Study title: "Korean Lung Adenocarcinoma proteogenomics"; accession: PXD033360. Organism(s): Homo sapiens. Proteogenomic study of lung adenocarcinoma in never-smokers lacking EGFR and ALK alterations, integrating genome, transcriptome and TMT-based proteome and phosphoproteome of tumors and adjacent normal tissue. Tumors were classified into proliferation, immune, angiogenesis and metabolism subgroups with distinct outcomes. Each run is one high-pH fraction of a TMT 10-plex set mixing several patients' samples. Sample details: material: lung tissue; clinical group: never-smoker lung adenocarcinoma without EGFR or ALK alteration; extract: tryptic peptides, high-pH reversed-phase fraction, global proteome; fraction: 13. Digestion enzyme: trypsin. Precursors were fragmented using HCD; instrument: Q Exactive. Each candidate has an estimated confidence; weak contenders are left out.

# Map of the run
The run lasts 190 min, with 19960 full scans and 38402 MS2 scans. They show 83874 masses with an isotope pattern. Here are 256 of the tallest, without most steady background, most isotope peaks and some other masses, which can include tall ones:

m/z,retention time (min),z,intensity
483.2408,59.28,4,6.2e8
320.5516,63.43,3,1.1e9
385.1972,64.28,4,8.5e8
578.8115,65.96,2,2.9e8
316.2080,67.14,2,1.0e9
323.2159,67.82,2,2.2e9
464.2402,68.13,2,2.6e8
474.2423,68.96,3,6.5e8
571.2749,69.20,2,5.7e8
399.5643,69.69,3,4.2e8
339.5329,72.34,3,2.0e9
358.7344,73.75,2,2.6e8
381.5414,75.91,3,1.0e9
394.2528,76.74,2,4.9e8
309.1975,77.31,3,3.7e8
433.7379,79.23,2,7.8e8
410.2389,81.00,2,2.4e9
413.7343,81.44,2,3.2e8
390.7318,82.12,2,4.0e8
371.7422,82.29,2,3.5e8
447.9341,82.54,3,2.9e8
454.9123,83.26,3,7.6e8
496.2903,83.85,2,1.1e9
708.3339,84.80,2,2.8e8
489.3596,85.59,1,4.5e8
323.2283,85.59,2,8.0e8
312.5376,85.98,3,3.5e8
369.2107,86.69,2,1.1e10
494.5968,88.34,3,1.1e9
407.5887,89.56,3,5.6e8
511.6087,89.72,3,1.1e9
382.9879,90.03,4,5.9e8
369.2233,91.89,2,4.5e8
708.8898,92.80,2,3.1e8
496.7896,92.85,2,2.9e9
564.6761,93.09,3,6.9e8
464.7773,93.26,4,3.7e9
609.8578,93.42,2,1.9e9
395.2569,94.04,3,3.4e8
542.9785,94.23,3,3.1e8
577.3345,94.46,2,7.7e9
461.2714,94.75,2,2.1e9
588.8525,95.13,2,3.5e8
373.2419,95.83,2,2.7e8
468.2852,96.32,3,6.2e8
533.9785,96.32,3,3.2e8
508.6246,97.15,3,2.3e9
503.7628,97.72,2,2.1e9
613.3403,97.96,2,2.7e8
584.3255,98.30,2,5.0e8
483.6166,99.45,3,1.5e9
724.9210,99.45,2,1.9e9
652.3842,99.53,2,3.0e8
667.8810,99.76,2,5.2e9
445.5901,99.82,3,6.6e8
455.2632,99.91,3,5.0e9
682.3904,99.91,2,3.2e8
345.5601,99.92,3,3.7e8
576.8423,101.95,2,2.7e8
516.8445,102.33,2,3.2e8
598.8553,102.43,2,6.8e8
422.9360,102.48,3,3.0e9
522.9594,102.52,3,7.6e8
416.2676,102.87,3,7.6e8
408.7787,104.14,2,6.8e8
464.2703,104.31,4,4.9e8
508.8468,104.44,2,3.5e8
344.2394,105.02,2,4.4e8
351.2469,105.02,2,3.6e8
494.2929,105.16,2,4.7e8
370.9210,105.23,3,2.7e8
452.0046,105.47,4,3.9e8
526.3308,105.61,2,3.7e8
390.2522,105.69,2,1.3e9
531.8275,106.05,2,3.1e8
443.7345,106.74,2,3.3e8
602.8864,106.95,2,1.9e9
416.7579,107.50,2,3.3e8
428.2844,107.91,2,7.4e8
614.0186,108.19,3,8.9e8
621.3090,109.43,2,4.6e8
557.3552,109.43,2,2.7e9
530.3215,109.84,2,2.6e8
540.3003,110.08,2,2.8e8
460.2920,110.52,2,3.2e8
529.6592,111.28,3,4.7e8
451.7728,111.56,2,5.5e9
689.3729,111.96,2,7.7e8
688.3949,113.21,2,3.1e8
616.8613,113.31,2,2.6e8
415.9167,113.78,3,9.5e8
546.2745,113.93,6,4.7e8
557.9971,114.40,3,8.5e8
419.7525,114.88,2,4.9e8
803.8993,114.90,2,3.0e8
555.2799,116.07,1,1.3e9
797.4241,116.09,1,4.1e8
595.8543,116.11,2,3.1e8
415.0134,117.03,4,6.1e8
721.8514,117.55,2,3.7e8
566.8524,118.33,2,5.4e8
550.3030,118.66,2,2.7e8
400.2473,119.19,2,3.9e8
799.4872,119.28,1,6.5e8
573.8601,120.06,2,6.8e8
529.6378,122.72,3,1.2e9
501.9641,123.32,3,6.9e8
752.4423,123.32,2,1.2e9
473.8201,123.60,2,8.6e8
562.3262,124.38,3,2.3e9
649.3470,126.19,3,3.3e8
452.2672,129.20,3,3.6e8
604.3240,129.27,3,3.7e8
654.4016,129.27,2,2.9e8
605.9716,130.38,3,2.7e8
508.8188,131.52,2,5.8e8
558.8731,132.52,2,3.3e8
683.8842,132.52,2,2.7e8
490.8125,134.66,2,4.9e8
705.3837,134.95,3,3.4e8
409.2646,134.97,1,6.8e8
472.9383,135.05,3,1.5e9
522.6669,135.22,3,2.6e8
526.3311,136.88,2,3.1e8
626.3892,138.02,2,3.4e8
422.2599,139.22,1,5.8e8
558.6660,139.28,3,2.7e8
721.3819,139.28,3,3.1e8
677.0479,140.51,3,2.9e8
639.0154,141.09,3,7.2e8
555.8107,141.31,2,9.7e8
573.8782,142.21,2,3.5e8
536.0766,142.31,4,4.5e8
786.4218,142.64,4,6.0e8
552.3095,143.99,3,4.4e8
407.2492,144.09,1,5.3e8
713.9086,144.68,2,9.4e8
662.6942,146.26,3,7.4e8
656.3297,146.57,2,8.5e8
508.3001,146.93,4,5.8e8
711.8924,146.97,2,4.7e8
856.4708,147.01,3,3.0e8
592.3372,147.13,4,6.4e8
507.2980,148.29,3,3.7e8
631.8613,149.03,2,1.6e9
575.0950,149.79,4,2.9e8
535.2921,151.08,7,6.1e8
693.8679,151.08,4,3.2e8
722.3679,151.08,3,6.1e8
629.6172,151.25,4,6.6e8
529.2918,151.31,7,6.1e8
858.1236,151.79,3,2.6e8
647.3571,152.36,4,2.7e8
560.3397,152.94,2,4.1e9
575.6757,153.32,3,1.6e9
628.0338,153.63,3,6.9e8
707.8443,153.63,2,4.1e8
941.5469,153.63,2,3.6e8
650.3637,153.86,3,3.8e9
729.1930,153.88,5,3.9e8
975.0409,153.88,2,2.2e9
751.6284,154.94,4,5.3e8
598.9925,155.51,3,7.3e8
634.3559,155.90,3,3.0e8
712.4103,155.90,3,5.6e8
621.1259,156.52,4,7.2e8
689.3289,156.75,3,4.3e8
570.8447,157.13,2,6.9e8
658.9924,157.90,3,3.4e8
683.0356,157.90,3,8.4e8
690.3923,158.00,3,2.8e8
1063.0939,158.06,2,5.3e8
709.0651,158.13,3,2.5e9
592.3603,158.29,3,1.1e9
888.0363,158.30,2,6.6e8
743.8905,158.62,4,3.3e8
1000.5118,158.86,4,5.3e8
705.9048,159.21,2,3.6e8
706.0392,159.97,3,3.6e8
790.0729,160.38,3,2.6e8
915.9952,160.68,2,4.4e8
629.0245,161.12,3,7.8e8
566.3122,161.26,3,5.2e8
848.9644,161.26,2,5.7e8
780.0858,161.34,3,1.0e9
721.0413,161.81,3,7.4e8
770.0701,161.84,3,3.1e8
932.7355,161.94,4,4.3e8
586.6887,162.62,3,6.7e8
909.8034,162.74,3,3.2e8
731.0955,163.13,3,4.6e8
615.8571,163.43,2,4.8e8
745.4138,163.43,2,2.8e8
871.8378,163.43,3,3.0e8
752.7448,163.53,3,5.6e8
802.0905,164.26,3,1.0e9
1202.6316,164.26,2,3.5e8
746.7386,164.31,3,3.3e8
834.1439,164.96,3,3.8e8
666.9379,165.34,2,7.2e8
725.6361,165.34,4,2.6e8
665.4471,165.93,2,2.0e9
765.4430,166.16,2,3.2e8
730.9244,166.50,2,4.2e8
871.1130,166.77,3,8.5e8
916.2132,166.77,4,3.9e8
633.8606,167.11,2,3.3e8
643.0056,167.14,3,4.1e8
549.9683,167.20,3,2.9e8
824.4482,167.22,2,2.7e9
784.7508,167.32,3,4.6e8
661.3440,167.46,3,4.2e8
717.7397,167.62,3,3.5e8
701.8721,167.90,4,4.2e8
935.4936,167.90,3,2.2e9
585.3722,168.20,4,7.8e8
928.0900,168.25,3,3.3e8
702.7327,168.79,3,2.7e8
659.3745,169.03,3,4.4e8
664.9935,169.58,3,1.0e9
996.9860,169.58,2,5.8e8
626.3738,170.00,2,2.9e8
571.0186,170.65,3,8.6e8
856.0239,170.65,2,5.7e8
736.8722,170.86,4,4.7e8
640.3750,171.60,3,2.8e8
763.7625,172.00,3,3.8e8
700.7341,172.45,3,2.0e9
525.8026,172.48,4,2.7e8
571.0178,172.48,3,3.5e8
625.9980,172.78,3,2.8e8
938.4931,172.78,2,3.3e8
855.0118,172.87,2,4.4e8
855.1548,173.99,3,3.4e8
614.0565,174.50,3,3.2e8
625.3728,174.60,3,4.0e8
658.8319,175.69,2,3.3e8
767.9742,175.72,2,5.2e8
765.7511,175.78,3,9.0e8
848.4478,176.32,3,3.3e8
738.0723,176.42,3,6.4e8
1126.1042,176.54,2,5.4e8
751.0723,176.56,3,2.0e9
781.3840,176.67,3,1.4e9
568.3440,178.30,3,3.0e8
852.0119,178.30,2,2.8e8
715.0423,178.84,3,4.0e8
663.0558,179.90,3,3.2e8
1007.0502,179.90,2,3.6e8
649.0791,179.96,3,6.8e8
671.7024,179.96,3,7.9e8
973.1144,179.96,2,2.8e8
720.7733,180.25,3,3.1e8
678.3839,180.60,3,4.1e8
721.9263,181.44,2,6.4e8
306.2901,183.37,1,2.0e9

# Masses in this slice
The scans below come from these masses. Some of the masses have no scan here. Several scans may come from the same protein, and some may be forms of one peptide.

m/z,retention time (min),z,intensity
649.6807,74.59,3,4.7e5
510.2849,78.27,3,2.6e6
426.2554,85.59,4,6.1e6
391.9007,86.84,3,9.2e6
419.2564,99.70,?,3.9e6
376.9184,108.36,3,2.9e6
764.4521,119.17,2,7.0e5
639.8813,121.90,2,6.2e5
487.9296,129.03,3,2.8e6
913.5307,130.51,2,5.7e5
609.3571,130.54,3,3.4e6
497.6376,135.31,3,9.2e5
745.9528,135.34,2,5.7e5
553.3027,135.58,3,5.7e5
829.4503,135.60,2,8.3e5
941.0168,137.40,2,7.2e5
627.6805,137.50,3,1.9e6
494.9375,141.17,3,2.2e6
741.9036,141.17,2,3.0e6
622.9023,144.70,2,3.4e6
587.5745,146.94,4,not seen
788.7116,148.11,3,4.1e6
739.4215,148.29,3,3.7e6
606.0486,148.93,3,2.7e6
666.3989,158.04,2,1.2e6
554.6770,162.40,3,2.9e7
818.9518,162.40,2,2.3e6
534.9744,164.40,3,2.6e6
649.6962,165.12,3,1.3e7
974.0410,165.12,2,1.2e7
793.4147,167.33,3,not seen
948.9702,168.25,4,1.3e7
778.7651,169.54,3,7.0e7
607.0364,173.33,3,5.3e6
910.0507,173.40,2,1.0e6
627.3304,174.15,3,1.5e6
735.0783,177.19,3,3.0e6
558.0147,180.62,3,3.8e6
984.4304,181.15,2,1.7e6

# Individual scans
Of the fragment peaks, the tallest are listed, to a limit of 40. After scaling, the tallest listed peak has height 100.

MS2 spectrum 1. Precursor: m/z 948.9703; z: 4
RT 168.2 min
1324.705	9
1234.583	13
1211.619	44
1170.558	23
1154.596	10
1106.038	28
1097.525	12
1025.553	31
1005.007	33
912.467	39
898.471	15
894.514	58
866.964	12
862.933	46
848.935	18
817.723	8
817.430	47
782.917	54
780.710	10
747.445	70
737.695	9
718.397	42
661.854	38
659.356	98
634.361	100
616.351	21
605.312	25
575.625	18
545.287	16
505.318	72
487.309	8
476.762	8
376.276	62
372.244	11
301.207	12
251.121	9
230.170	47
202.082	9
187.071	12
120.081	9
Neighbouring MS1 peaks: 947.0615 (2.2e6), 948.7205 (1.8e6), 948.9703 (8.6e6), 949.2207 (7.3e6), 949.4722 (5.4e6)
Explained peaks:
120.08 immonium F
187.07 int(GE)
202.08 int(NS)
230.17 intact tag
301.21 b1
372.24 b2
376.28 y1
476.76 b7(2+)
487.31 y2-H2O
505.32 y2
575.63 b13(3+)
605.31 b9(2+)
616.35 y3-H2O
634.36 y3
659.36 b5
661.85 b10(2+)
718.40 b11(2+)
737.70 b18(3+)
747.45 y4
780.71 b19(3+)
782.92 b12(2+)
862.93 b13(2+)
894.51 y5
912.47 b14(2+)
1005.01 b16(2+)
1025.55 y6
1097.53 b18-NH3(2+)
1106.04 b18(2+)
1154.60 y7
1170.56 b19(2+)
1211.62 y8
1234.58 b20(2+)
1324.71 y9
Proposed peptide: [+229.1629]-AAATDHRQELIEC[+57.0215]VANSDEQLGEMFLEEK[+229.1629] as its M+1 isotope (secure, 99%)
Protein: Elongation factor G, mitochondrial (GFM1, Q96RP9)

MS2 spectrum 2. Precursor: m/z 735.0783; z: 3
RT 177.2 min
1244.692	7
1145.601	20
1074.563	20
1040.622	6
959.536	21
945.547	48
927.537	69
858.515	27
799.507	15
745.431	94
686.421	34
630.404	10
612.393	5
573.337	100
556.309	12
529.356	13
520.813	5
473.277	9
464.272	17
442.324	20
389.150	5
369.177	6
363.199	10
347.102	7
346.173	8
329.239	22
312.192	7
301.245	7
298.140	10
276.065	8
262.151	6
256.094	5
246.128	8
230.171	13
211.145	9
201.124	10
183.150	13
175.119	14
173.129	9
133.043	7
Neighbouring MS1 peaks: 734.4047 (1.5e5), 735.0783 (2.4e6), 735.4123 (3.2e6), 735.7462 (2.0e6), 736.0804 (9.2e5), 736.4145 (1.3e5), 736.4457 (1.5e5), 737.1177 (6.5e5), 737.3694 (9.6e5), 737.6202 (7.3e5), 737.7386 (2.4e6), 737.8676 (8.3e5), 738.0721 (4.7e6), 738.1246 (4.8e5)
Explained peaks:
133.04 immonium C(cam)
173.13 int(IS-CO)
175.12 y1
183.15 int(LP-CO)
201.12 int(IS)
211.15 int(LP)
230.17 intact tag
262.15 y2
276.07 int(DC[+57.0215])
301.25 a1
312.19 int(PIT)
329.24 b1
346.17 y3-NH3
347.10 int(ADC[+57.0215])
363.20 y3
389.15 int(DC[+57.0215]L)
442.32 b2
529.36 b3
556.31 y5-NH3
573.34 y5
612.39 b4-H2O
630.40 b4
686.42 y6
745.43 b5
799.51 y7
858.52 b6
927.54 b7-H2O
945.55 b7
959.54 y8
1040.62 b8-H2O
1074.56 y9
1145.60 y10
1244.69 b10
Proposed peptide: [+229.1629]-VISTDLSIADC[+57.0215]LLPITSR (secure, 99%)
Protein: Nucleoporin NUP188 (NUP188, Q5SRE5)

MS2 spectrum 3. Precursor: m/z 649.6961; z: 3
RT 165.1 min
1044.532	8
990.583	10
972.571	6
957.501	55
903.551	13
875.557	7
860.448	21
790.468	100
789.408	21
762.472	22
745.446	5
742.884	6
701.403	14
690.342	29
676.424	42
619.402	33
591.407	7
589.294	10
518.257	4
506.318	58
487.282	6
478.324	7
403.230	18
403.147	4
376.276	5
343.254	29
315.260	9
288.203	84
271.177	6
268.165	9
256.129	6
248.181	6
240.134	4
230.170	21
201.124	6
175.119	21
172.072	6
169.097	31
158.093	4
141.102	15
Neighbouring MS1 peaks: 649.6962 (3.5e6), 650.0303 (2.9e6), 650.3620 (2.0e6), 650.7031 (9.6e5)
Explained peaks:
141.10 int(PA-CO)
158.09 y1-NH3
169.10 int(PA)
172.07 int(GN)
175.12 y1
201.12 int(LS)
230.17 intact tag
256.13 int(SPA)
268.17 int(PAV)
271.18 y2-NH3
288.20 y2
315.26 a1
343.25 b1
403.15 int(TADD)
403.23 y3
478.32 a2
506.32 b2
518.26 y4
589.29 y5
591.41 a3
619.40 b3
676.42 b4
690.34 y6
762.47 a5
789.41 y7
790.47 b5
860.45 y8
875.56 a6
903.55 b6
957.50 y9
972.57 b7-H2O
990.58 b7
1044.53 y10
Proposed peptide: [+229.1629]-LYIGNLSPAVTADDLR (secure, 99%)
Protein: Insulin-like growth factor 2 mRNA-binding protein 2 (IGF2BP2, Q9Y6M1)

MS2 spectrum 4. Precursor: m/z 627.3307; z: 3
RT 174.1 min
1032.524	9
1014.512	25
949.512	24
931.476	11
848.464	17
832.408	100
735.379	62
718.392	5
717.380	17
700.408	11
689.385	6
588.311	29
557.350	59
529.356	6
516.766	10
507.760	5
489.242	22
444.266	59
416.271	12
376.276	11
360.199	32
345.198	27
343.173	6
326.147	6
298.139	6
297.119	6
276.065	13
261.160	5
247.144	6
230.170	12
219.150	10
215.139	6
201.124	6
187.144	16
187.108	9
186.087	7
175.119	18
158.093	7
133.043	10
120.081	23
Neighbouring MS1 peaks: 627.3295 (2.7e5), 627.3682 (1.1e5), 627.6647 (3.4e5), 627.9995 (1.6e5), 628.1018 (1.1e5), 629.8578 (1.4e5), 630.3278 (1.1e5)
Explained peaks:
120.08 immonium F
133.04 immonium C(cam)
158.09 y1-NH3
175.12 y1
186.09 int(GQ)
187.14 int(TI-CO)
201.12 int(VT)
215.14 int(TI)
219.15 int(FV-CO)
230.17 intact tag
247.14 int(FV)
261.16 int(IF)
276.07 int(C[+57.0215]D)
343.17 y3-NH3
345.20 b1
360.20 y3
416.27 a2
444.27 b2
489.24 y4
529.36 a3
557.35 b3
588.31 y5
689.39 a4
717.38 b4
735.38 y6
832.41 b5
848.46 y7
931.48 b6
949.51 y8
1014.51 b7-H2O
1032.52 b7
Proposed peptide: [+229.1629]-DVLC[+57.0215]DVTIFVEGQR (secure, 99%)
Protein: Transcription regulator protein BACH1 (BACH1, O14867)

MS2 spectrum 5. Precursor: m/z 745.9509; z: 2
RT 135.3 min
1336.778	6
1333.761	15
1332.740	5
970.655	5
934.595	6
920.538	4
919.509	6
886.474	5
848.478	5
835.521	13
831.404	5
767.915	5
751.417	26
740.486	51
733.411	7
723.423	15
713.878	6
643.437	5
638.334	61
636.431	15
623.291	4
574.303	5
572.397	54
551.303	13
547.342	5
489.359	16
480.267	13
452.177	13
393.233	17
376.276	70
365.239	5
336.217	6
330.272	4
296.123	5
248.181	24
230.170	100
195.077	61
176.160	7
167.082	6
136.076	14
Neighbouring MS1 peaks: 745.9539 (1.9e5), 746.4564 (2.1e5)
Explained peaks:
136.08 immonium Y
230.17 intact tag
365.24 a1
376.28 y1
393.23 b1
480.27 b2
551.30 b3
572.40 y3
638.33 b4
643.44 y4
723.42 a5
733.41 b5-H2O
740.49 y5
751.42 b5
848.48 b6
919.51 b7
Proposed peptide: [+229.1629]-YSASLPAPVK[+229.1629] (secure, 99%)
Protein: Tetratricopeptide repeat protein 39B (TTC39B, Q5VTQ0)

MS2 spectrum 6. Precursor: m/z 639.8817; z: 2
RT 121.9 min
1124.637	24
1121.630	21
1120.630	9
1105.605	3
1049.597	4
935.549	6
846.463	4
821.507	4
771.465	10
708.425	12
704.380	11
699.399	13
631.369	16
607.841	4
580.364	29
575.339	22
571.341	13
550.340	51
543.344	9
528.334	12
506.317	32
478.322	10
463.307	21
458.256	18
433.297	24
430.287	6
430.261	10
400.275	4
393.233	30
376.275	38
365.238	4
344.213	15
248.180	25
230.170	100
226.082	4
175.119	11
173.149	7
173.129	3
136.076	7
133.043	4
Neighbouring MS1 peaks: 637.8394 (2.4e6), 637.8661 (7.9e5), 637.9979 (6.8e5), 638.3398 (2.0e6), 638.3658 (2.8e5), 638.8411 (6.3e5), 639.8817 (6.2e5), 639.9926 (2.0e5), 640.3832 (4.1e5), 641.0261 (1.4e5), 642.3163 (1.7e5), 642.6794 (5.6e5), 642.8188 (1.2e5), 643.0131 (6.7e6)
Explained peaks:
230.17 intact tag
344.21 b1
376.28 y1
430.26 a2
433.30 y2
458.26 b2
543.34 a3
571.34 b3
580.36 y3
631.37 precursor-NH3(2+)
699.40 b4
708.43 y4
821.51 y5
846.46 b5
935.55 y6
Proposed peptide: [+229.1629]-NNLQFGK[+229.1629] (secure, 99%)
Protein: Macrophage colony-stimulating factor 1 receptor (CSF1R, P07333)

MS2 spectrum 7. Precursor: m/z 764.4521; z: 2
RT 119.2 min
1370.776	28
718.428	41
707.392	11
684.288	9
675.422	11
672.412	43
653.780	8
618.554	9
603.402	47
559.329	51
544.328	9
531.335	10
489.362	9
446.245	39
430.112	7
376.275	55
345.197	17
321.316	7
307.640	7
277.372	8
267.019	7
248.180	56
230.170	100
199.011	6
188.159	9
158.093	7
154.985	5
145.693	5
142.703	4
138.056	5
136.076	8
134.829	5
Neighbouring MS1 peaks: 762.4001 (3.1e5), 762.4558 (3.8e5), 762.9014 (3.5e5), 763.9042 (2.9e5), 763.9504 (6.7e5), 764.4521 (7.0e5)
Explained peaks:
230.17 intact tag
345.20 b1
376.28 y1
446.25 b2
489.36 y2
531.34 a3
559.33 b3
603.40 y3
672.41 b4
718.43 y4
Proposed peptide: [+229.1629]-DTILHDNLK[+229.1629] as its M+1 isotope (secure, 99%)
Protein: Guanine nucleotide-binding protein subunit alpha-13 (GNA13, Q14344)

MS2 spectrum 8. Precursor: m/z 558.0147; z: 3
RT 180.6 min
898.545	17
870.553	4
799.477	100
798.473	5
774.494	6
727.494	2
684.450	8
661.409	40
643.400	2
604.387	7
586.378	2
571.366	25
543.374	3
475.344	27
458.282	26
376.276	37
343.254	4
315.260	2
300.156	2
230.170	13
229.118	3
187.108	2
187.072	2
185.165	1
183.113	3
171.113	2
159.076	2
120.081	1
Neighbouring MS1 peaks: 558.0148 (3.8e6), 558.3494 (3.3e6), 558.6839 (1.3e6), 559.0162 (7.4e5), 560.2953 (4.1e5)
Explained peaks:
159.08 int(GE-CO)
171.11 int(LG)
187.07 int(GE)
229.12 int(DI)
230.17 intact tag
300.16 int(LGE)
315.26 a1
343.25 b1
376.28 y1
458.28 b2
475.34 y2
543.37 a3
571.37 b3
586.38 y3-H2O
604.39 y3
643.40 y4-H2O
661.41 y4
684.45 b4
774.49 y5
799.48 b5
870.55 a6
898.55 b6
Proposed peptide: [+229.1629]-LDILDVLGEVK[+229.1629] (secure, 99%)
Protein: Adenylosuccinate synthetase isozyme 1 (ADSS1, Q8N142)

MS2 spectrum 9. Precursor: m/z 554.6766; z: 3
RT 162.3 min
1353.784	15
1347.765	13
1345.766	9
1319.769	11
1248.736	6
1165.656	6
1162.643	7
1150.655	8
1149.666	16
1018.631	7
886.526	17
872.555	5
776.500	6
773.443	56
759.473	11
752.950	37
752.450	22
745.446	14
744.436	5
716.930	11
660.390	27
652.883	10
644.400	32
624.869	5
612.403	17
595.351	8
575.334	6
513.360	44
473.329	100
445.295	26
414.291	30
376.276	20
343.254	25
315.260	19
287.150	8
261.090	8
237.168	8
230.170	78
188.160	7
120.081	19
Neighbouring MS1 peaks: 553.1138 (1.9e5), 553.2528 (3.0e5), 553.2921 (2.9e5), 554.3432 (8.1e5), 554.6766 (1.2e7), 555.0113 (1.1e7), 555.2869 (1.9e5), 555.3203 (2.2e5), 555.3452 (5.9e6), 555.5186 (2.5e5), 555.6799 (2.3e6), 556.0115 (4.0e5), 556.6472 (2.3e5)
Explained peaks:
120.08 immonium F
230.17 intact tag
237.17 y2(2+)
261.09 int(ME)
315.26 a1
343.25 b1
376.28 y1
414.29 b2
445.30 y5(2+)
473.33 y2
513.36 b3
575.33 y7(2+)
595.35 b8(2+)
612.40 y3-NH3
624.87 y8(2+)
644.40 b4
660.39 y9(2+)
745.45 a5
759.47 y4-NH3
773.44 b5
776.50 y4
872.56 y5-NH3
886.53 b6
1018.63 y6
1149.67 y7
1248.74 y8
1319.77 y9
Proposed peptide: [+229.1629]-IAVMELFRPK[+229.1629] (secure, 99%)
Protein: DNA damage-binding protein 1 (DDB1, Q16531)

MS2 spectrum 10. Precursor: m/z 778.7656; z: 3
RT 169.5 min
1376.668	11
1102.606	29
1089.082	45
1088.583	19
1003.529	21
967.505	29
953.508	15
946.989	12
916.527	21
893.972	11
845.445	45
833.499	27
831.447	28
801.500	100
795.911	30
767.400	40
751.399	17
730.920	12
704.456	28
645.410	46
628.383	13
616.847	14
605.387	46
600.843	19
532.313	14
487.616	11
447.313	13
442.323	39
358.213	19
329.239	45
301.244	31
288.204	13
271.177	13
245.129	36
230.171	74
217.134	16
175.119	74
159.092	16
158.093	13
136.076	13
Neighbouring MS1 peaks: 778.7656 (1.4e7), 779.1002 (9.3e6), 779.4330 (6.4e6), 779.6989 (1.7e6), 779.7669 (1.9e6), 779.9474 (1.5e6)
Explained peaks:
136.08 immonium Y
158.09 y1-NH3
159.09 immonium W
175.12 y1
217.13 int(PF-CO)
230.17 intact tag
245.13 int(PF)
271.18 y2-NH3
288.20 y2
301.24 a1
329.24 b1
358.21 int(PFI)
442.32 b2
605.39 b3
616.85 b8(2+)
628.38 y5-NH3
645.41 y5
704.46 b4
751.40 y12(2+)
767.40 b10(2+)
795.91 b11(2+)
801.50 y7
833.50 b5
845.45 b12(2+)
893.97 b13(2+)
916.53 y8
946.99 y15(2+)
967.51 b14(2+)
1003.53 y16(2+)
1102.61 y9
Proposed peptide: [+229.1629]-VLYVENERWDGVPFILR (secure, 99%)
Protein: Glucose-6-phosphate 1-dehydrogenase (G6PD, P11413)

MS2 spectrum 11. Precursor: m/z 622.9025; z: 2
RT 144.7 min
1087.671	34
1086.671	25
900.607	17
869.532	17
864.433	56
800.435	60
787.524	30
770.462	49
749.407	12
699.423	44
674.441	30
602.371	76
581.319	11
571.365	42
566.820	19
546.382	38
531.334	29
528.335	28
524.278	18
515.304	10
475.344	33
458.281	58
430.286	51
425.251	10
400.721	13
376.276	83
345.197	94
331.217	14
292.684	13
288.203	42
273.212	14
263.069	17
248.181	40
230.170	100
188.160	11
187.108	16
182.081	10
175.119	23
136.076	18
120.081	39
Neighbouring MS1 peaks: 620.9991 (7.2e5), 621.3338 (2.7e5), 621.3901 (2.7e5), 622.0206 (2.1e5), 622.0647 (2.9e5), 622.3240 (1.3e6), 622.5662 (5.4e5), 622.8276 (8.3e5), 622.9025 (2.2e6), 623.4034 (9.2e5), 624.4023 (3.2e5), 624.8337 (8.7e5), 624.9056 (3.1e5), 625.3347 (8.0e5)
Explained peaks:
230.17 intact tag
345.20 b1
376.28 y1
430.29 a2
458.28 b2
475.34 y2
546.38 y3
571.37 b3
674.44 y4
699.42 b4
770.46 b5
787.52 y5
869.53 b6
900.61 y6
Proposed peptide: [+229.1629]-DILQAVK[+229.1629] (secure, 99%)
Protein: Protein Niban 2 (NIBAN2, Q96TA1)

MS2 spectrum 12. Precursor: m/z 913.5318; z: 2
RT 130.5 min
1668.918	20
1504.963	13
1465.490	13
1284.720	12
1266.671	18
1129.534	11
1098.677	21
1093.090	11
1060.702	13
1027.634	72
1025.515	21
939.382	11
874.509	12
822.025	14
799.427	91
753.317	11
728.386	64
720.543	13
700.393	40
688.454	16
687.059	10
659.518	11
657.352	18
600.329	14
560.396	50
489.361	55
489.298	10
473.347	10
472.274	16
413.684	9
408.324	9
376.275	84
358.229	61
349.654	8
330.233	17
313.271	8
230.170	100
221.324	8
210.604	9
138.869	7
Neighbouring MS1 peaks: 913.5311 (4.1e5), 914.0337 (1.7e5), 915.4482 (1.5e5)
Explained peaks:
230.17 intact tag
330.23 a1
358.23 b1
376.28 y1
472.27 b2
489.36 y2
560.40 y3
600.33 b3
657.35 b4
688.45 y4
700.39 a5
728.39 b5
799.43 b6
1025.52 b8
1027.63 y7
1098.68 y8
1266.67 b10
Proposed peptide: [+229.1629]-QNQGAAPEIQALK[+229.1629] (secure, 99%)
Protein: Protein Hook homolog 3 (HOOK3, Q86VS8)

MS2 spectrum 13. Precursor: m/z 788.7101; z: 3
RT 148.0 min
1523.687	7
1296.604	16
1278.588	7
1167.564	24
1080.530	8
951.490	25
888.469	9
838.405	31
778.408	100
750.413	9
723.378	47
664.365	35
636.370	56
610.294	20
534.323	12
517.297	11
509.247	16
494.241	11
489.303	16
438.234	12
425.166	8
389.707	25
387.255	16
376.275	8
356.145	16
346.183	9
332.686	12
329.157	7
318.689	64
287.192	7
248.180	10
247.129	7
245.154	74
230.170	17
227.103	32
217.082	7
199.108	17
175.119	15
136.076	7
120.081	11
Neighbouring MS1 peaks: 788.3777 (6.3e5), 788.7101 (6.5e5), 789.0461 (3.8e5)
Explained peaks:
120.08 immonium F
136.08 immonium Y
175.12 y1
230.17 intact tag
287.19 b1
329.16 y3-NH3
346.18 y3
356.15 int(PEE)
509.25 y4
517.30 b3-CH4SO
610.29 y5
664.37 b4-CH4SO
723.38 y6
778.41 b5-CH4SO
838.41 y7
951.49 y8
1080.53 y9
1167.56 y10
1278.59 y11-H2O
1296.60 y11
Proposed peptide: [+229.1629]-GM[+15.9949]FFNPEESELDLTYGNR (probable, 85%) or [+229.1629]-GMFFNP[+15.9949]EESELDLTYGNR (outside chance, 5%)
The doubt is over which residue is modified.
Protein: Glucose-6-phosphate 1-dehydrogenase (G6PD, P11413)

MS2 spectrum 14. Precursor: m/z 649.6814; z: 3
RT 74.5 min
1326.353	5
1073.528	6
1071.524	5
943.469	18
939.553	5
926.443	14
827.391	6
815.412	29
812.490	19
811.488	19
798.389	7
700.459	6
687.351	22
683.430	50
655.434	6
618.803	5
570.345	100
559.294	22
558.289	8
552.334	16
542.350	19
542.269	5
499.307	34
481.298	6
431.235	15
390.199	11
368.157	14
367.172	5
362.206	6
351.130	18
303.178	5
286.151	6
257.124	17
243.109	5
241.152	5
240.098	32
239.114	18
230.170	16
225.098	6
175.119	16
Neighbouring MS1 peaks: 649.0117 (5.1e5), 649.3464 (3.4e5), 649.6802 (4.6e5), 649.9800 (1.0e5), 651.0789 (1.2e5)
Explained peaks: none
Proposed peptide: none found

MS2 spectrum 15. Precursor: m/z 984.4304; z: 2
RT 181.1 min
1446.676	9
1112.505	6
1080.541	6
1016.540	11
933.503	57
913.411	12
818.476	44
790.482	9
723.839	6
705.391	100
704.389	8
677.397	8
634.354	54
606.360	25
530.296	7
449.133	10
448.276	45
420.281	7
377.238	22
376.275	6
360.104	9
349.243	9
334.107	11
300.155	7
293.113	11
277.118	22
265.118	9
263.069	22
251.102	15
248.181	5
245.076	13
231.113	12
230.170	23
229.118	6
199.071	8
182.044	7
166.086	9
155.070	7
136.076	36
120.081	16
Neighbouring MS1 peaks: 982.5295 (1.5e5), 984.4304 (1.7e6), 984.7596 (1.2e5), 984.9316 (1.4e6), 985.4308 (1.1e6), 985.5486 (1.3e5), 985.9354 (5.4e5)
Explained peaks:
120.08 immonium F
136.08 immonium Y
166.09 y1
229.12 int(ID)
230.17 intact tag
245.08 int(DE)
263.07 int(DM[+15.9949])
265.12 int(YE-CO)
277.12 y2-H2O
293.11 int(YE)
300.16 int(AID)
334.11 int(DM[+15.9949]A)
349.24 a1
360.10 int(DED)
377.24 b1
420.28 a2
448.28 b2
449.13 int(DM[+15.9949]AD)
606.36 a3
634.35 b3
677.40 a4
705.39 b4
790.48 a5
818.48 b5
933.50 b6
1016.54 b7-CH4SO
1080.54 b7
1446.68 b11-CH4SO
Proposed peptide: [+229.1629]-FAWAIDM[+15.9949]ADEDYEF (secure, 99%)
Protein: DNA topoisomerase 1 (TOP1, P11387)

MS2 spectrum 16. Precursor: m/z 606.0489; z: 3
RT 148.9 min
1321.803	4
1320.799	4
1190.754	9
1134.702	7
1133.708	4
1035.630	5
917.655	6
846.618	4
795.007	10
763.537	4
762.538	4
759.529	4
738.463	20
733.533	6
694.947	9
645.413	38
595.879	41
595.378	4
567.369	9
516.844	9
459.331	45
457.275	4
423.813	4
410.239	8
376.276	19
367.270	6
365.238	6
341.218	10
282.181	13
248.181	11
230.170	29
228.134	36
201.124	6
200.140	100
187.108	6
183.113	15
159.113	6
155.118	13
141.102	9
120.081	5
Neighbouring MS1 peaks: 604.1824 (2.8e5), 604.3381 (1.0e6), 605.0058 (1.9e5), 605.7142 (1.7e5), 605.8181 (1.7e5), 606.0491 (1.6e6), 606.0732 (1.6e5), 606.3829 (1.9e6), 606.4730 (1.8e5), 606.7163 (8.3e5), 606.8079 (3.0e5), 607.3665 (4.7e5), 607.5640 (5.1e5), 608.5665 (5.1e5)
Explained peaks:
159.11 int(SV-CO)
183.11 int(LS-H2O)
187.11 int(SV)
200.14 a2
201.12 int(LS)
228.13 b2
230.17 intact tag
341.22 b3
367.27 y2(2+)
376.28 y1
410.24 b4-H2O
423.81 y3(2+)
459.33 y4(2+)
516.84 y5(2+)
567.37 y6(2+)
595.88 y7(2+)
645.41 y8(2+)
694.95 y9(2+)
733.53 y2
738.46 y10(2+)
795.01 y11(2+)
846.62 y3
917.66 y4
1190.75 y7
Proposed peptide: NILSVVGTDALK[+229.1629]K[+229.1629] (secure, 99%)
Protein: U4/U6 small nuclear ribonucleoprotein Prp4 (PRPF4, O43172)

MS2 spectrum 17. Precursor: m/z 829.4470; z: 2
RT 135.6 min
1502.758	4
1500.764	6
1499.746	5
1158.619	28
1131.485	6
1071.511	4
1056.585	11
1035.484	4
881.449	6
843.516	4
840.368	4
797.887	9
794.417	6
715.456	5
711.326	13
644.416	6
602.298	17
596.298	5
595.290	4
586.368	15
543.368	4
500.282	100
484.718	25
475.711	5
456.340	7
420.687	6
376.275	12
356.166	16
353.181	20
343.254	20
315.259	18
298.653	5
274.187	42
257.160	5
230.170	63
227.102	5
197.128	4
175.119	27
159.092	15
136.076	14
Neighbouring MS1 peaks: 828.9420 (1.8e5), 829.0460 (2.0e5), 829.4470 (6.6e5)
Explained peaks:
175.12 y1
227.10 int(PE)
230.17 intact tag
257.16 y2-NH3
274.19 y2
315.26 a1
343.25 b1
456.34 b2
500.28 y4
543.37 b3
644.42 b4
715.46 b5
843.52 b6
1158.62 b9
Proposed peptide: [+229.1629]-LLSTAQEADPEVR (probable, 90%)
Protein: Importin-4 (IPO4, Q8TEX9)

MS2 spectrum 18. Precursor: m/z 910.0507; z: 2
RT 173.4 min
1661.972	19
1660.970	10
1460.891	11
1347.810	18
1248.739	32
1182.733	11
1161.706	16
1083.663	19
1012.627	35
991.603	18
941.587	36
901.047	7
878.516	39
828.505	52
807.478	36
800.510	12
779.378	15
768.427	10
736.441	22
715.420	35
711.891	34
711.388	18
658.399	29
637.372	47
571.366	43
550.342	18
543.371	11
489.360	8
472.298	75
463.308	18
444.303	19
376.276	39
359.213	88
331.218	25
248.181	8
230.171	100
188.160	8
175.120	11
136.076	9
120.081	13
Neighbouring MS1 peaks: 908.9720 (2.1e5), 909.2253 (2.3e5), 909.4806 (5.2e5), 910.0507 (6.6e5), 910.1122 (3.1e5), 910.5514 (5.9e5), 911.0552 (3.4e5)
Explained peaks:
230.17 intact tag
331.22 a1
359.21 b1
376.28 y1
444.30 a2
463.31 y2
472.30 b2
543.37 a3
550.34 y3
571.37 b3
637.37 y4
658.40 b4
715.42 b5
736.44 y5
800.51 a6
807.48 y6
828.51 b6
878.52 y7
901.05 precursor-H2O(2+)
941.59 b7
991.60 y8
1012.63 b8
1083.66 b9
1161.71 y10
1182.73 b10
1248.74 y11
1347.81 y12
1460.89 y13
Proposed peptide: [+229.1629]-EIVSGLLAAVSSSK[+229.1629] (secure, 99%)
Protein: Protein ITPRID2 (ITPRID2, P28290)

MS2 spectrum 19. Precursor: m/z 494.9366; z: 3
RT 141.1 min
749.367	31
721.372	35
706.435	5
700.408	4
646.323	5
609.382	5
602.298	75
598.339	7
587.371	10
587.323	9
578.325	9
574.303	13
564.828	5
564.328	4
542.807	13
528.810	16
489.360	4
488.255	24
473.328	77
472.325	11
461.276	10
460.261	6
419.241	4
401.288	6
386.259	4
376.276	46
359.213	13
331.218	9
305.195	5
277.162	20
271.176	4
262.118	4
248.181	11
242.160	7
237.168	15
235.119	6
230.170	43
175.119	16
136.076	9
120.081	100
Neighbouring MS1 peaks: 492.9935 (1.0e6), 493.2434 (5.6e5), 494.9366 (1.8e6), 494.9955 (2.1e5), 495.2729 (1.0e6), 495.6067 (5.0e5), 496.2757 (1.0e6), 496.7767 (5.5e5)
Explained peaks:
120.08 immonium F
230.17 intact tag
237.17 y2(2+)
262.12 int(NF)
331.22 a1
359.21 b1
376.28 y1
460.26 a2
473.33 y2
488.26 b2
574.30 a3
587.37 y3
602.30 b3
721.37 a4
749.37 b4
Proposed peptide: [+229.1629]-EENFFNPK[+229.1629] (secure, 99%)
Protein: Insulin-like growth factor 2 mRNA-binding protein 2 (IGF2BP2, Q9Y6M1)

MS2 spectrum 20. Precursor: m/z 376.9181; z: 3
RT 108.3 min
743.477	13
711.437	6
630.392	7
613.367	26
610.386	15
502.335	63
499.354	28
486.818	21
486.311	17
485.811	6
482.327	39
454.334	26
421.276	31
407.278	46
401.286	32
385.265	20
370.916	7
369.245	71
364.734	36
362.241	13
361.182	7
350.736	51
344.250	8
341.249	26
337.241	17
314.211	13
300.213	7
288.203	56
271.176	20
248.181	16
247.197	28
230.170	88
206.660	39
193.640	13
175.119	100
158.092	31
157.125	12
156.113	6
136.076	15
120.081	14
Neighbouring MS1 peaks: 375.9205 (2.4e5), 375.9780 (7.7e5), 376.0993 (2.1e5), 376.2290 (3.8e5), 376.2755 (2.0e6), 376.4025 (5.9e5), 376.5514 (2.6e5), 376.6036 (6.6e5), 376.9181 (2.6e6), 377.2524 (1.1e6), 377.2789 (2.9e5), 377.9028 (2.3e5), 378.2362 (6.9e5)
Explained peaks:
158.09 y1-NH3
175.12 y1
193.64 b1(2+)
230.17 intact tag
271.18 y2-NH3
288.20 y2
314.21 b3(2+)
364.73 b4(2+)
370.92 precursor-H2O(3+)
401.29 y3
421.28 b5(2+)
482.33 b2-NH3
499.35 b2
502.34 y4
610.39 b3-NH3
613.37 y5-NH3
630.39 y5
711.44 b4-NH3
743.48 y6
Proposed peptide: [+229.1629]-RLQTLLR (favoured, 75%) or [+229.1629]-RLQTILR (outside chance, 20%)
I/L variants: identical fragment masses.
Protein: WD repeat-containing protein 26 (WDR26, Q9H7D7) (or a close relative)

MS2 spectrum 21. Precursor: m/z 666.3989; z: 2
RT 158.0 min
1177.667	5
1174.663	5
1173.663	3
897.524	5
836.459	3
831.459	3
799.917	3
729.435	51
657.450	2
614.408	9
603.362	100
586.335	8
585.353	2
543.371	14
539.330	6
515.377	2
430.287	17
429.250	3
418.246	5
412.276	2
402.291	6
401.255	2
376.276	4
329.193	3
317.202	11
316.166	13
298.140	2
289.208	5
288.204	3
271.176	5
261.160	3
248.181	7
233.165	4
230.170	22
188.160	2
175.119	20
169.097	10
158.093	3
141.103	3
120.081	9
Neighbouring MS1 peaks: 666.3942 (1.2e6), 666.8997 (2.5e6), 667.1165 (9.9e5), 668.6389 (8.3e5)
Explained peaks:
120.08 immonium F
141.10 int(PA-CO)
158.09 y1-NH3
169.10 int(PA)
175.12 y1
230.17 intact tag
233.17 int(FI-CO)
261.16 int(FI)
271.18 y2-NH3
288.20 y2
289.21 a1
316.17 int(PAF)
317.20 b1
402.29 a2
412.28 b2-H2O
418.25 y3-NH3
429.25 int(PAFI)
430.29 b2
515.38 a3
543.37 b3
586.34 y5-NH3
603.36 y5
614.41 b4
729.44 b5
897.52 b7
Proposed peptide: [+229.1629]-SLLADPAFIR (secure, 99%)
Protein: Branched-chain-amino-acid aminotransferase, mitochondrial (BCAT2, O15382)

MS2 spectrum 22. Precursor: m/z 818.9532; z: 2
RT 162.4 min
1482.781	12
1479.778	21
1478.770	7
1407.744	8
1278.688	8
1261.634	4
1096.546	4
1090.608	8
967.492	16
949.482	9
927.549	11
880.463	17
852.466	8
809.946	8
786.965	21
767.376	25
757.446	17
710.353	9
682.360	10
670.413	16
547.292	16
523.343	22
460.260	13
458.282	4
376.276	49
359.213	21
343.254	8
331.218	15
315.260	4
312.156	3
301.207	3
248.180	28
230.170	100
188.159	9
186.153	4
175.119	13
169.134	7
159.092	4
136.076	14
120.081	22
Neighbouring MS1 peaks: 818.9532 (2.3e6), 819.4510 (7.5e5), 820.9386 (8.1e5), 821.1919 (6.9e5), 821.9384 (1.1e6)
Explained peaks:
120.08 immonium F
136.08 immonium Y
230.17 intact tag
331.22 a1
359.21 b1
376.28 y1
460.26 b2
523.34 y2
547.29 b3
670.41 y3
682.36 a4
710.35 b4
757.45 y4
767.38 b5
809.95 precursor-H2O(2+)
852.47 a6
880.46 b6
927.55 y6
949.48 b7-H2O
967.49 b7
1090.61 y7
1096.55 b8-H2O
1261.63 b9
1278.69 y9
Proposed peptide: [+229.1629]-ETSYGLSFFK[+229.1629] (secure, 99%)
Protein: Sorting and assembly machinery component 50 homolog (SAMM50, Q9Y512)

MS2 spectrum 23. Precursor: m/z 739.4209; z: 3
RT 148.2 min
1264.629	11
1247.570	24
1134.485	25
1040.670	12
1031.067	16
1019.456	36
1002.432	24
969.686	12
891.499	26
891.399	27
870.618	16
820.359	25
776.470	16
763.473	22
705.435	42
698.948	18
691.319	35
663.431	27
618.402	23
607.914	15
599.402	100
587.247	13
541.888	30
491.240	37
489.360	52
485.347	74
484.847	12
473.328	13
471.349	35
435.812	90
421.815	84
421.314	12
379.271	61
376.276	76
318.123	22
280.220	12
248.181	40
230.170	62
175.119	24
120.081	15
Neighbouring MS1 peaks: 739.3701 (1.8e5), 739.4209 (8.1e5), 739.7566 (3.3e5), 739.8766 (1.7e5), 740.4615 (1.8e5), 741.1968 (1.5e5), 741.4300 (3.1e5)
Explained peaks:
175.12 y1
230.17 intact tag
318.12 y2-NH3
379.27 b3(2+)
435.81 b4(2+)
485.35 b5(2+)
491.24 y4
541.89 b6(2+)
599.40 b7(2+)
663.43 b8(2+)
691.32 y6
698.95 b9(2+)
763.47 b10(2+)
820.36 y7
870.62 b4
891.40 y8
969.69 b5
1002.43 y9-NH3
1019.46 y9
1134.49 y10
1247.57 y11
Proposed peptide: [+229.1629]-K[+229.1629]LGLVLDQAEAEGVC[+57.0215]R (secure, 99%)
Protein: Calcyphosin (CAPS, Q13938)

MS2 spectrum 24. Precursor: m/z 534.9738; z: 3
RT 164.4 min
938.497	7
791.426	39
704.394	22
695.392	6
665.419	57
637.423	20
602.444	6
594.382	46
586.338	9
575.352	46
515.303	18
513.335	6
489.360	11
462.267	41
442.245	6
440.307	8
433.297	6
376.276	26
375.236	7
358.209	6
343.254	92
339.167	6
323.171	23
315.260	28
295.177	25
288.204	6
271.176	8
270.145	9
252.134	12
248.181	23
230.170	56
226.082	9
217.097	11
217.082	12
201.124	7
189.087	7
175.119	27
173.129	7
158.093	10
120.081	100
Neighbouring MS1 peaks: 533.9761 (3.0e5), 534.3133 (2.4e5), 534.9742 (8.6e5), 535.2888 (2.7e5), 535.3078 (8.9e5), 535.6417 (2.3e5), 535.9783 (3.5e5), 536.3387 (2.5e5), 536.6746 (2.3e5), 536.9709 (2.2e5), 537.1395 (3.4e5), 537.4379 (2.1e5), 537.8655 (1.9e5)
Explained peaks:
120.08 immonium F
158.09 y1-NH3
173.13 int(LS-CO)
175.12 y1
189.09 int(SE-CO)
201.12 int(LS)
217.08 int(SE)
230.17 intact tag
252.13 int(PPG)
271.18 y2-NH3
288.20 y2
315.26 a1
323.17 int(PPGA)
343.25 b1
358.21 y3-NH3
375.24 y3
440.31 b2
462.27 y4
575.35 y5
594.38 b4
637.42 a5
665.42 b5
704.39 y6
791.43 y7
938.50 y8
Proposed peptide: [+229.1629]-IPPGAFSELSSLR (secure, 99%)
Protein: Podocan (PODN, Q7Z5L7)

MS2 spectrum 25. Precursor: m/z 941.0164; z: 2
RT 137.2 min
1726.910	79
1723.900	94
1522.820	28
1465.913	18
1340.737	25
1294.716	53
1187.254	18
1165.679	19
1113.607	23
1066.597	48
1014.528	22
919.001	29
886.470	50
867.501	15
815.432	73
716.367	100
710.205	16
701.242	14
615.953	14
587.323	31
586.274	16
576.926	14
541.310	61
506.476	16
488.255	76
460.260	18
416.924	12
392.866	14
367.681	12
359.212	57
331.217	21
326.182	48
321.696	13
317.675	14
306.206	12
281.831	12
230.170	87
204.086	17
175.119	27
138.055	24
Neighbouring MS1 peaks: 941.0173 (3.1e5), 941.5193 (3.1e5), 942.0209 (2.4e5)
Explained peaks:
175.12 y1
230.17 intact tag
326.18 y3-NH3
331.22 a1
359.21 b1
460.26 a2
488.26 b2
541.31 y5
587.32 b3
716.37 b4
815.43 b5
867.50 y8
886.47 b6
1014.53 b7
1066.60 y10
1113.61 b8
1165.68 y11
1294.72 y12
1340.74 b10
1522.82 y14
Proposed peptide: [+229.1629]-EEVEVAQVQVPTPAR (secure, 99%)
Protein: tRNA (guanine(27)-N(2))-dimethyltransferase (TRMT1L, Q7Z2T5)

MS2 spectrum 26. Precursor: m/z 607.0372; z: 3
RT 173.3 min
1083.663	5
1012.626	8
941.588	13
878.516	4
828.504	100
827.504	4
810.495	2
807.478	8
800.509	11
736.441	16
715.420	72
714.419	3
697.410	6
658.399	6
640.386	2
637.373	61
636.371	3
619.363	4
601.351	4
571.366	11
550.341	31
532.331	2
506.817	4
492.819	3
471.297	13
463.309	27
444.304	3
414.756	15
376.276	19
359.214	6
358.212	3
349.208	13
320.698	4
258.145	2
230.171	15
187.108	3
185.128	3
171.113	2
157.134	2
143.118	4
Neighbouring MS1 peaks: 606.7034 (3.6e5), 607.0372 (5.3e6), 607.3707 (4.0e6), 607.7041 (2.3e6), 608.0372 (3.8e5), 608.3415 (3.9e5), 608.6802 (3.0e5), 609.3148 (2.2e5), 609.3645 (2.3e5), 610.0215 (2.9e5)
Same neutral mass as scan 18, at another charge and at about the same time. Recurring here: that scan's b9, y1, y2, y3, y4, y5, y6 and y7.
Explained peaks:
143.12 int(GL-CO)
157.13 int(LA-CO)
171.11 int(GL)
185.13 int(LA)
187.11 int(VS)
230.17 intact tag
258.15 int(SGL)
359.21 b1
376.28 y1
444.30 a2
463.31 y2
532.33 y3-H2O
550.34 y3
571.37 b3
619.36 y4-H2O
637.37 y4
640.39 b4-H2O
658.40 b4
697.41 b5-H2O
715.42 b5
736.44 y5
800.51 a6
807.48 y6
810.50 b6-H2O
828.50 b6
878.52 y7
941.59 b7
1012.63 b8
1083.66 b9
Proposed peptide: [+229.1629]-EIVSGLLAAVSSSK[+229.1629] (secure, 99%)
Protein: Protein ITPRID2 (ITPRID2, P28290)

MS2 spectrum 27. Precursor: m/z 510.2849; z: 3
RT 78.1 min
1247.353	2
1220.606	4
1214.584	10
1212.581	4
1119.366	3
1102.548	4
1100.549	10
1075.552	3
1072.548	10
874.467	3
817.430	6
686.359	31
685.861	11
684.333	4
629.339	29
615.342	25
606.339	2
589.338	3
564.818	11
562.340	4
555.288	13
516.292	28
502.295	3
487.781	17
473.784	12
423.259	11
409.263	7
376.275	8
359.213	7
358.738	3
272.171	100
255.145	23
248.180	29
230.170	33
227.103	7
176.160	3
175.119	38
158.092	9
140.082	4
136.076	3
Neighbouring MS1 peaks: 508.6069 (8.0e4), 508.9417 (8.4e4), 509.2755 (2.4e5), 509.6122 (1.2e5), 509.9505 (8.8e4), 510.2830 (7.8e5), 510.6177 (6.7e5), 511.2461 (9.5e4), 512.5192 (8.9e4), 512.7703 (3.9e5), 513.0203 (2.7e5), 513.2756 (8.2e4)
Explained peaks:
158.09 y1-NH3
175.12 y1
227.10 int(PE)
230.17 intact tag
255.15 y2-NH3
272.17 y2
358.74 b2(2+)
359.21 b1
423.26 b3(2+)
487.78 b4(2+)
516.29 b5(2+)
555.29 y5
564.82 b6(2+)
629.34 b7(2+)
684.33 y6
Proposed peptide: [+229.1629]-EK[+229.1629]EEGPEPR (secure, 99%)
Protein: Synaptotagmin-like protein 1 (SYTL1, Q8IYJ3)

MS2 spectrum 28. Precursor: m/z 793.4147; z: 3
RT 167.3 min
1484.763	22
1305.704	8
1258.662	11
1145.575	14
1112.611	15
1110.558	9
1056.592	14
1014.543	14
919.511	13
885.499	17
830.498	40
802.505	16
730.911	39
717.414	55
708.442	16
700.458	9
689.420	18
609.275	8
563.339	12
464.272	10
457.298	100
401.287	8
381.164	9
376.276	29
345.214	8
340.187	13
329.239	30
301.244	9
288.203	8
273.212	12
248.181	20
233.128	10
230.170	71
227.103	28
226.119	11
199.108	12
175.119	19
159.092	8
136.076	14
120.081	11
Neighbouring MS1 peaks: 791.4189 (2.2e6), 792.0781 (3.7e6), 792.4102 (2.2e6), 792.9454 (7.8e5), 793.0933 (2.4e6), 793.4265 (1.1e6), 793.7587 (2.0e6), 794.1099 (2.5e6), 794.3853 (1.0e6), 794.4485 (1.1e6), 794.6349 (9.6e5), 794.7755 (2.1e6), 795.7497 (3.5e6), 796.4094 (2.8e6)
Explained peaks:
136.08 immonium Y
175.12 y1
230.17 intact tag
288.20 y2
301.24 a1
329.24 b1
340.19 int(LPE)
401.29 y3
457.30 b2
689.42 a4
717.41 b4
802.51 a5
830.50 b5
1056.59 b7
1145.58 y9-CH4SO
1258.66 y10-CH4SO
1484.76 y12-CH4SO
Proposed peptide: [+229.1629]-VQPYLPELM[+15.9949]EC[+57.0215]MLQLLR (uncertain, 45%) or [+229.1629]-VQPYLPELMEC[+57.0215]M[+15.9949]LQLLR (uncertain, 40%)
The doubt is over which residue is modified.
Protein: Importin-4 (IPO4, Q8TEX9)

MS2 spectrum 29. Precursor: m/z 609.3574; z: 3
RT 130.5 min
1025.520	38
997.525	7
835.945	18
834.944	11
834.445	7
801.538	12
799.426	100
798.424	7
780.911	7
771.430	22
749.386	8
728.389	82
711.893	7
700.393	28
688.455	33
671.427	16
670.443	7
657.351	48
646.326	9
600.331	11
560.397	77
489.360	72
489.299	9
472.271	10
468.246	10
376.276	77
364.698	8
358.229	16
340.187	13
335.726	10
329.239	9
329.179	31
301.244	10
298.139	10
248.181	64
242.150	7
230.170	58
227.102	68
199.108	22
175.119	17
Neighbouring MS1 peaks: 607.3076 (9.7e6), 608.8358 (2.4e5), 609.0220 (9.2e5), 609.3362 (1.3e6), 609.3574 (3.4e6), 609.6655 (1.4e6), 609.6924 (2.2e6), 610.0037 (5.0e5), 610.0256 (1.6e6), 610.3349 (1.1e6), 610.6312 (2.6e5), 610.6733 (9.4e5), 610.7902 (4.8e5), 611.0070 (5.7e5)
The same neutral mass as scan 12, at another charge and at about the same time. Shared peaks include scan 12's b4, b5, b6, b8, y1, y2, y3 and y4.
Explained peaks:
199.11 int(PE-CO)
227.10 int(PE)
230.17 intact tag
242.15 int(IQ)
298.14 int(APE)
340.19 int(PEI)
358.23 b1
376.28 y1
468.25 int(PEIQ)
472.27 b2
489.36 y2
560.40 y3
600.33 b3
657.35 b4
670.44 y4-H2O
671.43 y4-NH3
688.46 y4
700.39 a5
728.39 b5
771.43 a6
799.43 b6
801.54 y5
997.53 a8
1025.52 b8
Proposed peptide: [+229.1629]-QNQGAAPEIQALK[+229.1629] (secure, 99%)
Protein: Protein Hook homolog 3 (HOOK3, Q86VS8)

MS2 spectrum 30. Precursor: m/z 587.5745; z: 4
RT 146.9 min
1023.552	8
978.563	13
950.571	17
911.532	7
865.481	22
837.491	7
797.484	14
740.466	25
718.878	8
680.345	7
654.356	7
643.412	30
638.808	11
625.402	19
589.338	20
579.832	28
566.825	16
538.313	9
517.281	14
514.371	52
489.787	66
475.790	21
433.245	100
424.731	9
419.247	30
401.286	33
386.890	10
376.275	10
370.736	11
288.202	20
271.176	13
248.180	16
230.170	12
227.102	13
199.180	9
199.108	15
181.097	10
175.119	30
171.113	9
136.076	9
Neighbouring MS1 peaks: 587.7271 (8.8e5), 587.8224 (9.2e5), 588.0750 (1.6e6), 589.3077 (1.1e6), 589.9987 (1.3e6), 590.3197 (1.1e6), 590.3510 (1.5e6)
Explained peaks:
171.11 int(PT-CO)
175.12 y1
181.10 int(PT-H2O)
199.11 int(PT)
227.10 int(PE)
230.17 intact tag
271.18 y2-NH3
288.20 y2
370.74 y6(2+)
401.29 y3
424.73 b5-NH3(2+)
433.25 b5(2+)
489.79 b6(2+)
514.37 y4
538.31 b7(2+)
579.83 b8-H2O(2+)
625.40 y5-H2O
643.41 y5
654.36 b9(2+)
718.88 b10(2+)
740.47 y6
797.48 y7
837.49 a5
865.48 b5
911.53 y8
950.57 a6
978.56 b6
1023.55 y9-NH3
Proposed peptide: [+229.1629]-DRNLHIPTMENGPELILR (secure, 99%)
Protein: Branched-chain-amino-acid aminotransferase, mitochondrial (BCAT2, O15382)

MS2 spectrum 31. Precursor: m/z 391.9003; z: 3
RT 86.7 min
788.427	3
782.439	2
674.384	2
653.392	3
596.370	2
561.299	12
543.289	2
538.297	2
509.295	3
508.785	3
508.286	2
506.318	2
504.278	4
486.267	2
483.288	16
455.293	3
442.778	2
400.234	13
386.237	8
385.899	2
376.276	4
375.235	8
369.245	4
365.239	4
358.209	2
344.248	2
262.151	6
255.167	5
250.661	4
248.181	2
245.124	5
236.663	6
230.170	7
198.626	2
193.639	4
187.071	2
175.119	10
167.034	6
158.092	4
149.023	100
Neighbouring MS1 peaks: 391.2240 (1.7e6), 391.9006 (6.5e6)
Explained peaks:
158.09 y1-NH3
175.12 y1
193.64 b1(2+)
230.17 intact tag
245.12 y2-NH3
250.66 b2(2+)
262.15 y2
358.21 y3-NH3
375.24 y3
385.90 precursor-H2O(3+)
400.23 b5(2+)
483.29 b2-NH3
486.27 y4-H2O
504.28 y4
543.29 y5-H2O
561.30 y5
596.37 b3-NH3
653.39 b4-NH3
674.38 y6
782.44 b5-NH3
788.43 y7
Proposed peptide: [+229.1629]-RNLGELSR (secure, 99%)
Protein: Myelin basic protein (MBP, P02686)

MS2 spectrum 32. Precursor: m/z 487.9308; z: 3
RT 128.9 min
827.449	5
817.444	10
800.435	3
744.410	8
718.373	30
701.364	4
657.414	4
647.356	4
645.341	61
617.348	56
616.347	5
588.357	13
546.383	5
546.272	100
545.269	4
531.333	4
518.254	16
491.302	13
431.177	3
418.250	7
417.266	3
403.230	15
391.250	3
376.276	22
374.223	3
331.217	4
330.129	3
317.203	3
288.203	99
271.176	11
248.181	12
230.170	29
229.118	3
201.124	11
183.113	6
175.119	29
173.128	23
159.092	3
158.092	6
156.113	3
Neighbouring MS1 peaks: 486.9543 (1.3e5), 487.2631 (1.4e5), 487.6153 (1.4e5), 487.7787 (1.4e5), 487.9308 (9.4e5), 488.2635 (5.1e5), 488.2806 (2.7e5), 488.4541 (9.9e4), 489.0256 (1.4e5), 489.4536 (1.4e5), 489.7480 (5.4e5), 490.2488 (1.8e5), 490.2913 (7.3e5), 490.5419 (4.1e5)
Explained peaks:
158.09 y1-NH3
173.13 int(VT-CO)
175.12 y1
183.11 int(VT-H2O)
201.12 int(VT)
229.12 int(DL)
230.17 intact tag
271.18 y2-NH3
288.20 y2
317.20 b1
330.13 int(VDD)
374.22 b2
403.23 y3
431.18 int(TVDD)
518.25 y4
546.27 b4
617.35 a5
645.34 b5
718.37 y6
744.41 b6
817.44 y7
827.45 b7-H2O
Proposed peptide: [+229.1629]-SGDGVVTVDDLR (secure, 99%)
Protein: Calcyphosin (CAPS, Q13938)

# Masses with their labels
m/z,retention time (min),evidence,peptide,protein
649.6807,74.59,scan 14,not assigned,-
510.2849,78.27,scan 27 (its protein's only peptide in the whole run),[+229.1629]-EK[+229.1629]EEGPEPR,SYTL1 (rests on one peptide)
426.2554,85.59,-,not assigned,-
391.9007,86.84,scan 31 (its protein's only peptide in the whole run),[+229.1629]-RNLGELSR,MBP (rests on one peptide)
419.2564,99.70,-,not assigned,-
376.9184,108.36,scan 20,[+229.1629]-RLQTLLR (I or L uncertain),WDR26 (or a close relative)
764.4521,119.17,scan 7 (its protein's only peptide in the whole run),[+229.1629]-DTILHDNLK[+229.1629] as its M+1 isotope,GNA13 (rests on one peptide)
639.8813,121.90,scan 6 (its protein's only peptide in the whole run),[+229.1629]-NNLQFGK[+229.1629],CSF1R (rests on one peptide)
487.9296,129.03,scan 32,[+229.1629]-SGDGVVTVDDLR,CAPS
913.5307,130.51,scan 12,[+229.1629]-QNQGAAPEIQALK[+229.1629],HOOK3
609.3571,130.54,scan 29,[+229.1629]-QNQGAAPEIQALK[+229.1629],HOOK3
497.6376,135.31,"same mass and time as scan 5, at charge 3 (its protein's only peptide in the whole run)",[+229.1629]-YSASLPAPVK[+229.1629],TTC39B (rests on one peptide)
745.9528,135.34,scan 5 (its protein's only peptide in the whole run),[+229.1629]-YSASLPAPVK[+229.1629],TTC39B (rests on one peptide)
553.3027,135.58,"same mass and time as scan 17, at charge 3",[+229.1629]-LLSTAQEADPEVR,IPO4
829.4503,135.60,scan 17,[+229.1629]-LLSTAQEADPEVR,IPO4
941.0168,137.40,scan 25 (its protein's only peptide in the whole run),[+229.1629]-EEVEVAQVQVPTPAR,TRMT1L (rests on one peptide)
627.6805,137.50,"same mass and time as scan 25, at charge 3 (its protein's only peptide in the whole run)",[+229.1629]-EEVEVAQVQVPTPAR,TRMT1L (rests on one peptide)
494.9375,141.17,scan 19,[+229.1629]-EENFFNPK[+229.1629],IGF2BP2
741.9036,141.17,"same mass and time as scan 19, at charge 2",[+229.1629]-EENFFNPK[+229.1629],IGF2BP2
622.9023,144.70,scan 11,[+229.1629]-DILQAVK[+229.1629],NIBAN2
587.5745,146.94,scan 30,[+229.1629]-DRNLHIPTMENGPELILR,BCAT2
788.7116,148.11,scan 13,[+229.1629]-GM[+15.9949]FFNPEESELDLTYGNR (site uncertain),G6PD
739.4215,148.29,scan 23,[+229.1629]-K[+229.1629]LGLVLDQAEAEGVC[+57.0215]R,CAPS
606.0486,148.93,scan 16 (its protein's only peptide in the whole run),NILSVVGTDALK[+229.1629]K[+229.1629],PRPF4 (rests on one peptide)
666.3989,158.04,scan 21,[+229.1629]-SLLADPAFIR,BCAT2
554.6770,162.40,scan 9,[+229.1629]-IAVMELFRPK[+229.1629],DDB1
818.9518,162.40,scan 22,[+229.1629]-ETSYGLSFFK[+229.1629],SAMM50
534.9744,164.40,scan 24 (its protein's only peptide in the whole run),[+229.1629]-IPPGAFSELSSLR,PODN (rests on one peptide)
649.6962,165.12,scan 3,[+229.1629]-LYIGNLSPAVTADDLR,IGF2BP2
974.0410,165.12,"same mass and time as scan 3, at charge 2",[+229.1629]-LYIGNLSPAVTADDLR,IGF2BP2
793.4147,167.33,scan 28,[+229.1629]-VQPYLPELM[+15.9949]EC[+57.0215]MLQLLR (site uncertain),IPO4
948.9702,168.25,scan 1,[+229.1629]-AAATDHRQELIEC[+57.0215]VANSDEQLGEMFLEEK[+229.1629] as its M+1 isotope,GFM1
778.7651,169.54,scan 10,[+229.1629]-VLYVENERWDGVPFILR,G6PD
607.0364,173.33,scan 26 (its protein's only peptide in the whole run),[+229.1629]-EIVSGLLAAVSSSK[+229.1629],ITPRID2 (rests on one peptide)
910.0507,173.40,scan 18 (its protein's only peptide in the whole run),[+229.1629]-EIVSGLLAAVSSSK[+229.1629],ITPRID2 (rests on one peptide)
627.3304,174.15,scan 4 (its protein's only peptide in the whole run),[+229.1629]-DVLC[+57.0215]DVTIFVEGQR,BACH1 (rests on one peptide)
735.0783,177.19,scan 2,[+229.1629]-VISTDLSIADC[+57.0215]LLPITSR,NUP188
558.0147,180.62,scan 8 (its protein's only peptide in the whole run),[+229.1629]-LDILDVLGEVK[+229.1629],ADSS1 (rests on one peptide)
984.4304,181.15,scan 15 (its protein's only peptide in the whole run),[+229.1629]-FAWAIDM[+15.9949]ADEDYEF,TOP1 (rests on one peptide)

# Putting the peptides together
- Scans 3 and 19: 2 peptides of Insulin-like growth factor 2 mRNA-binding protein 2 (IGF2BP2, Q9Y6M1). These scans cover residues 5-20 and 498-505 of its 599 residues.
- Scans 10 and 13: 2 peptides of Glucose-6-phosphate 1-dehydrogenase (G6PD, P11413). These scans cover residues 341-357 and 410-427 of its 515 residues.
- Scans 17 and 28: 2 peptides of Importin-4 (IPO4, Q8TEX9). These scans cover residues 473-489 and 904-916 of its 1081 residues.
- Scans 21 and 30: 2 peptides of Branched-chain-amino-acid aminotransferase, mitochondrial (BCAT2, O15382). These scans cover residues 210-219 and 354-371 of its 392 residues.
- Scans 23 and 32: 2 peptides of Calcyphosin (CAPS, Q13938). These scans cover residues 138-153 and 194-205 of its 275 residues.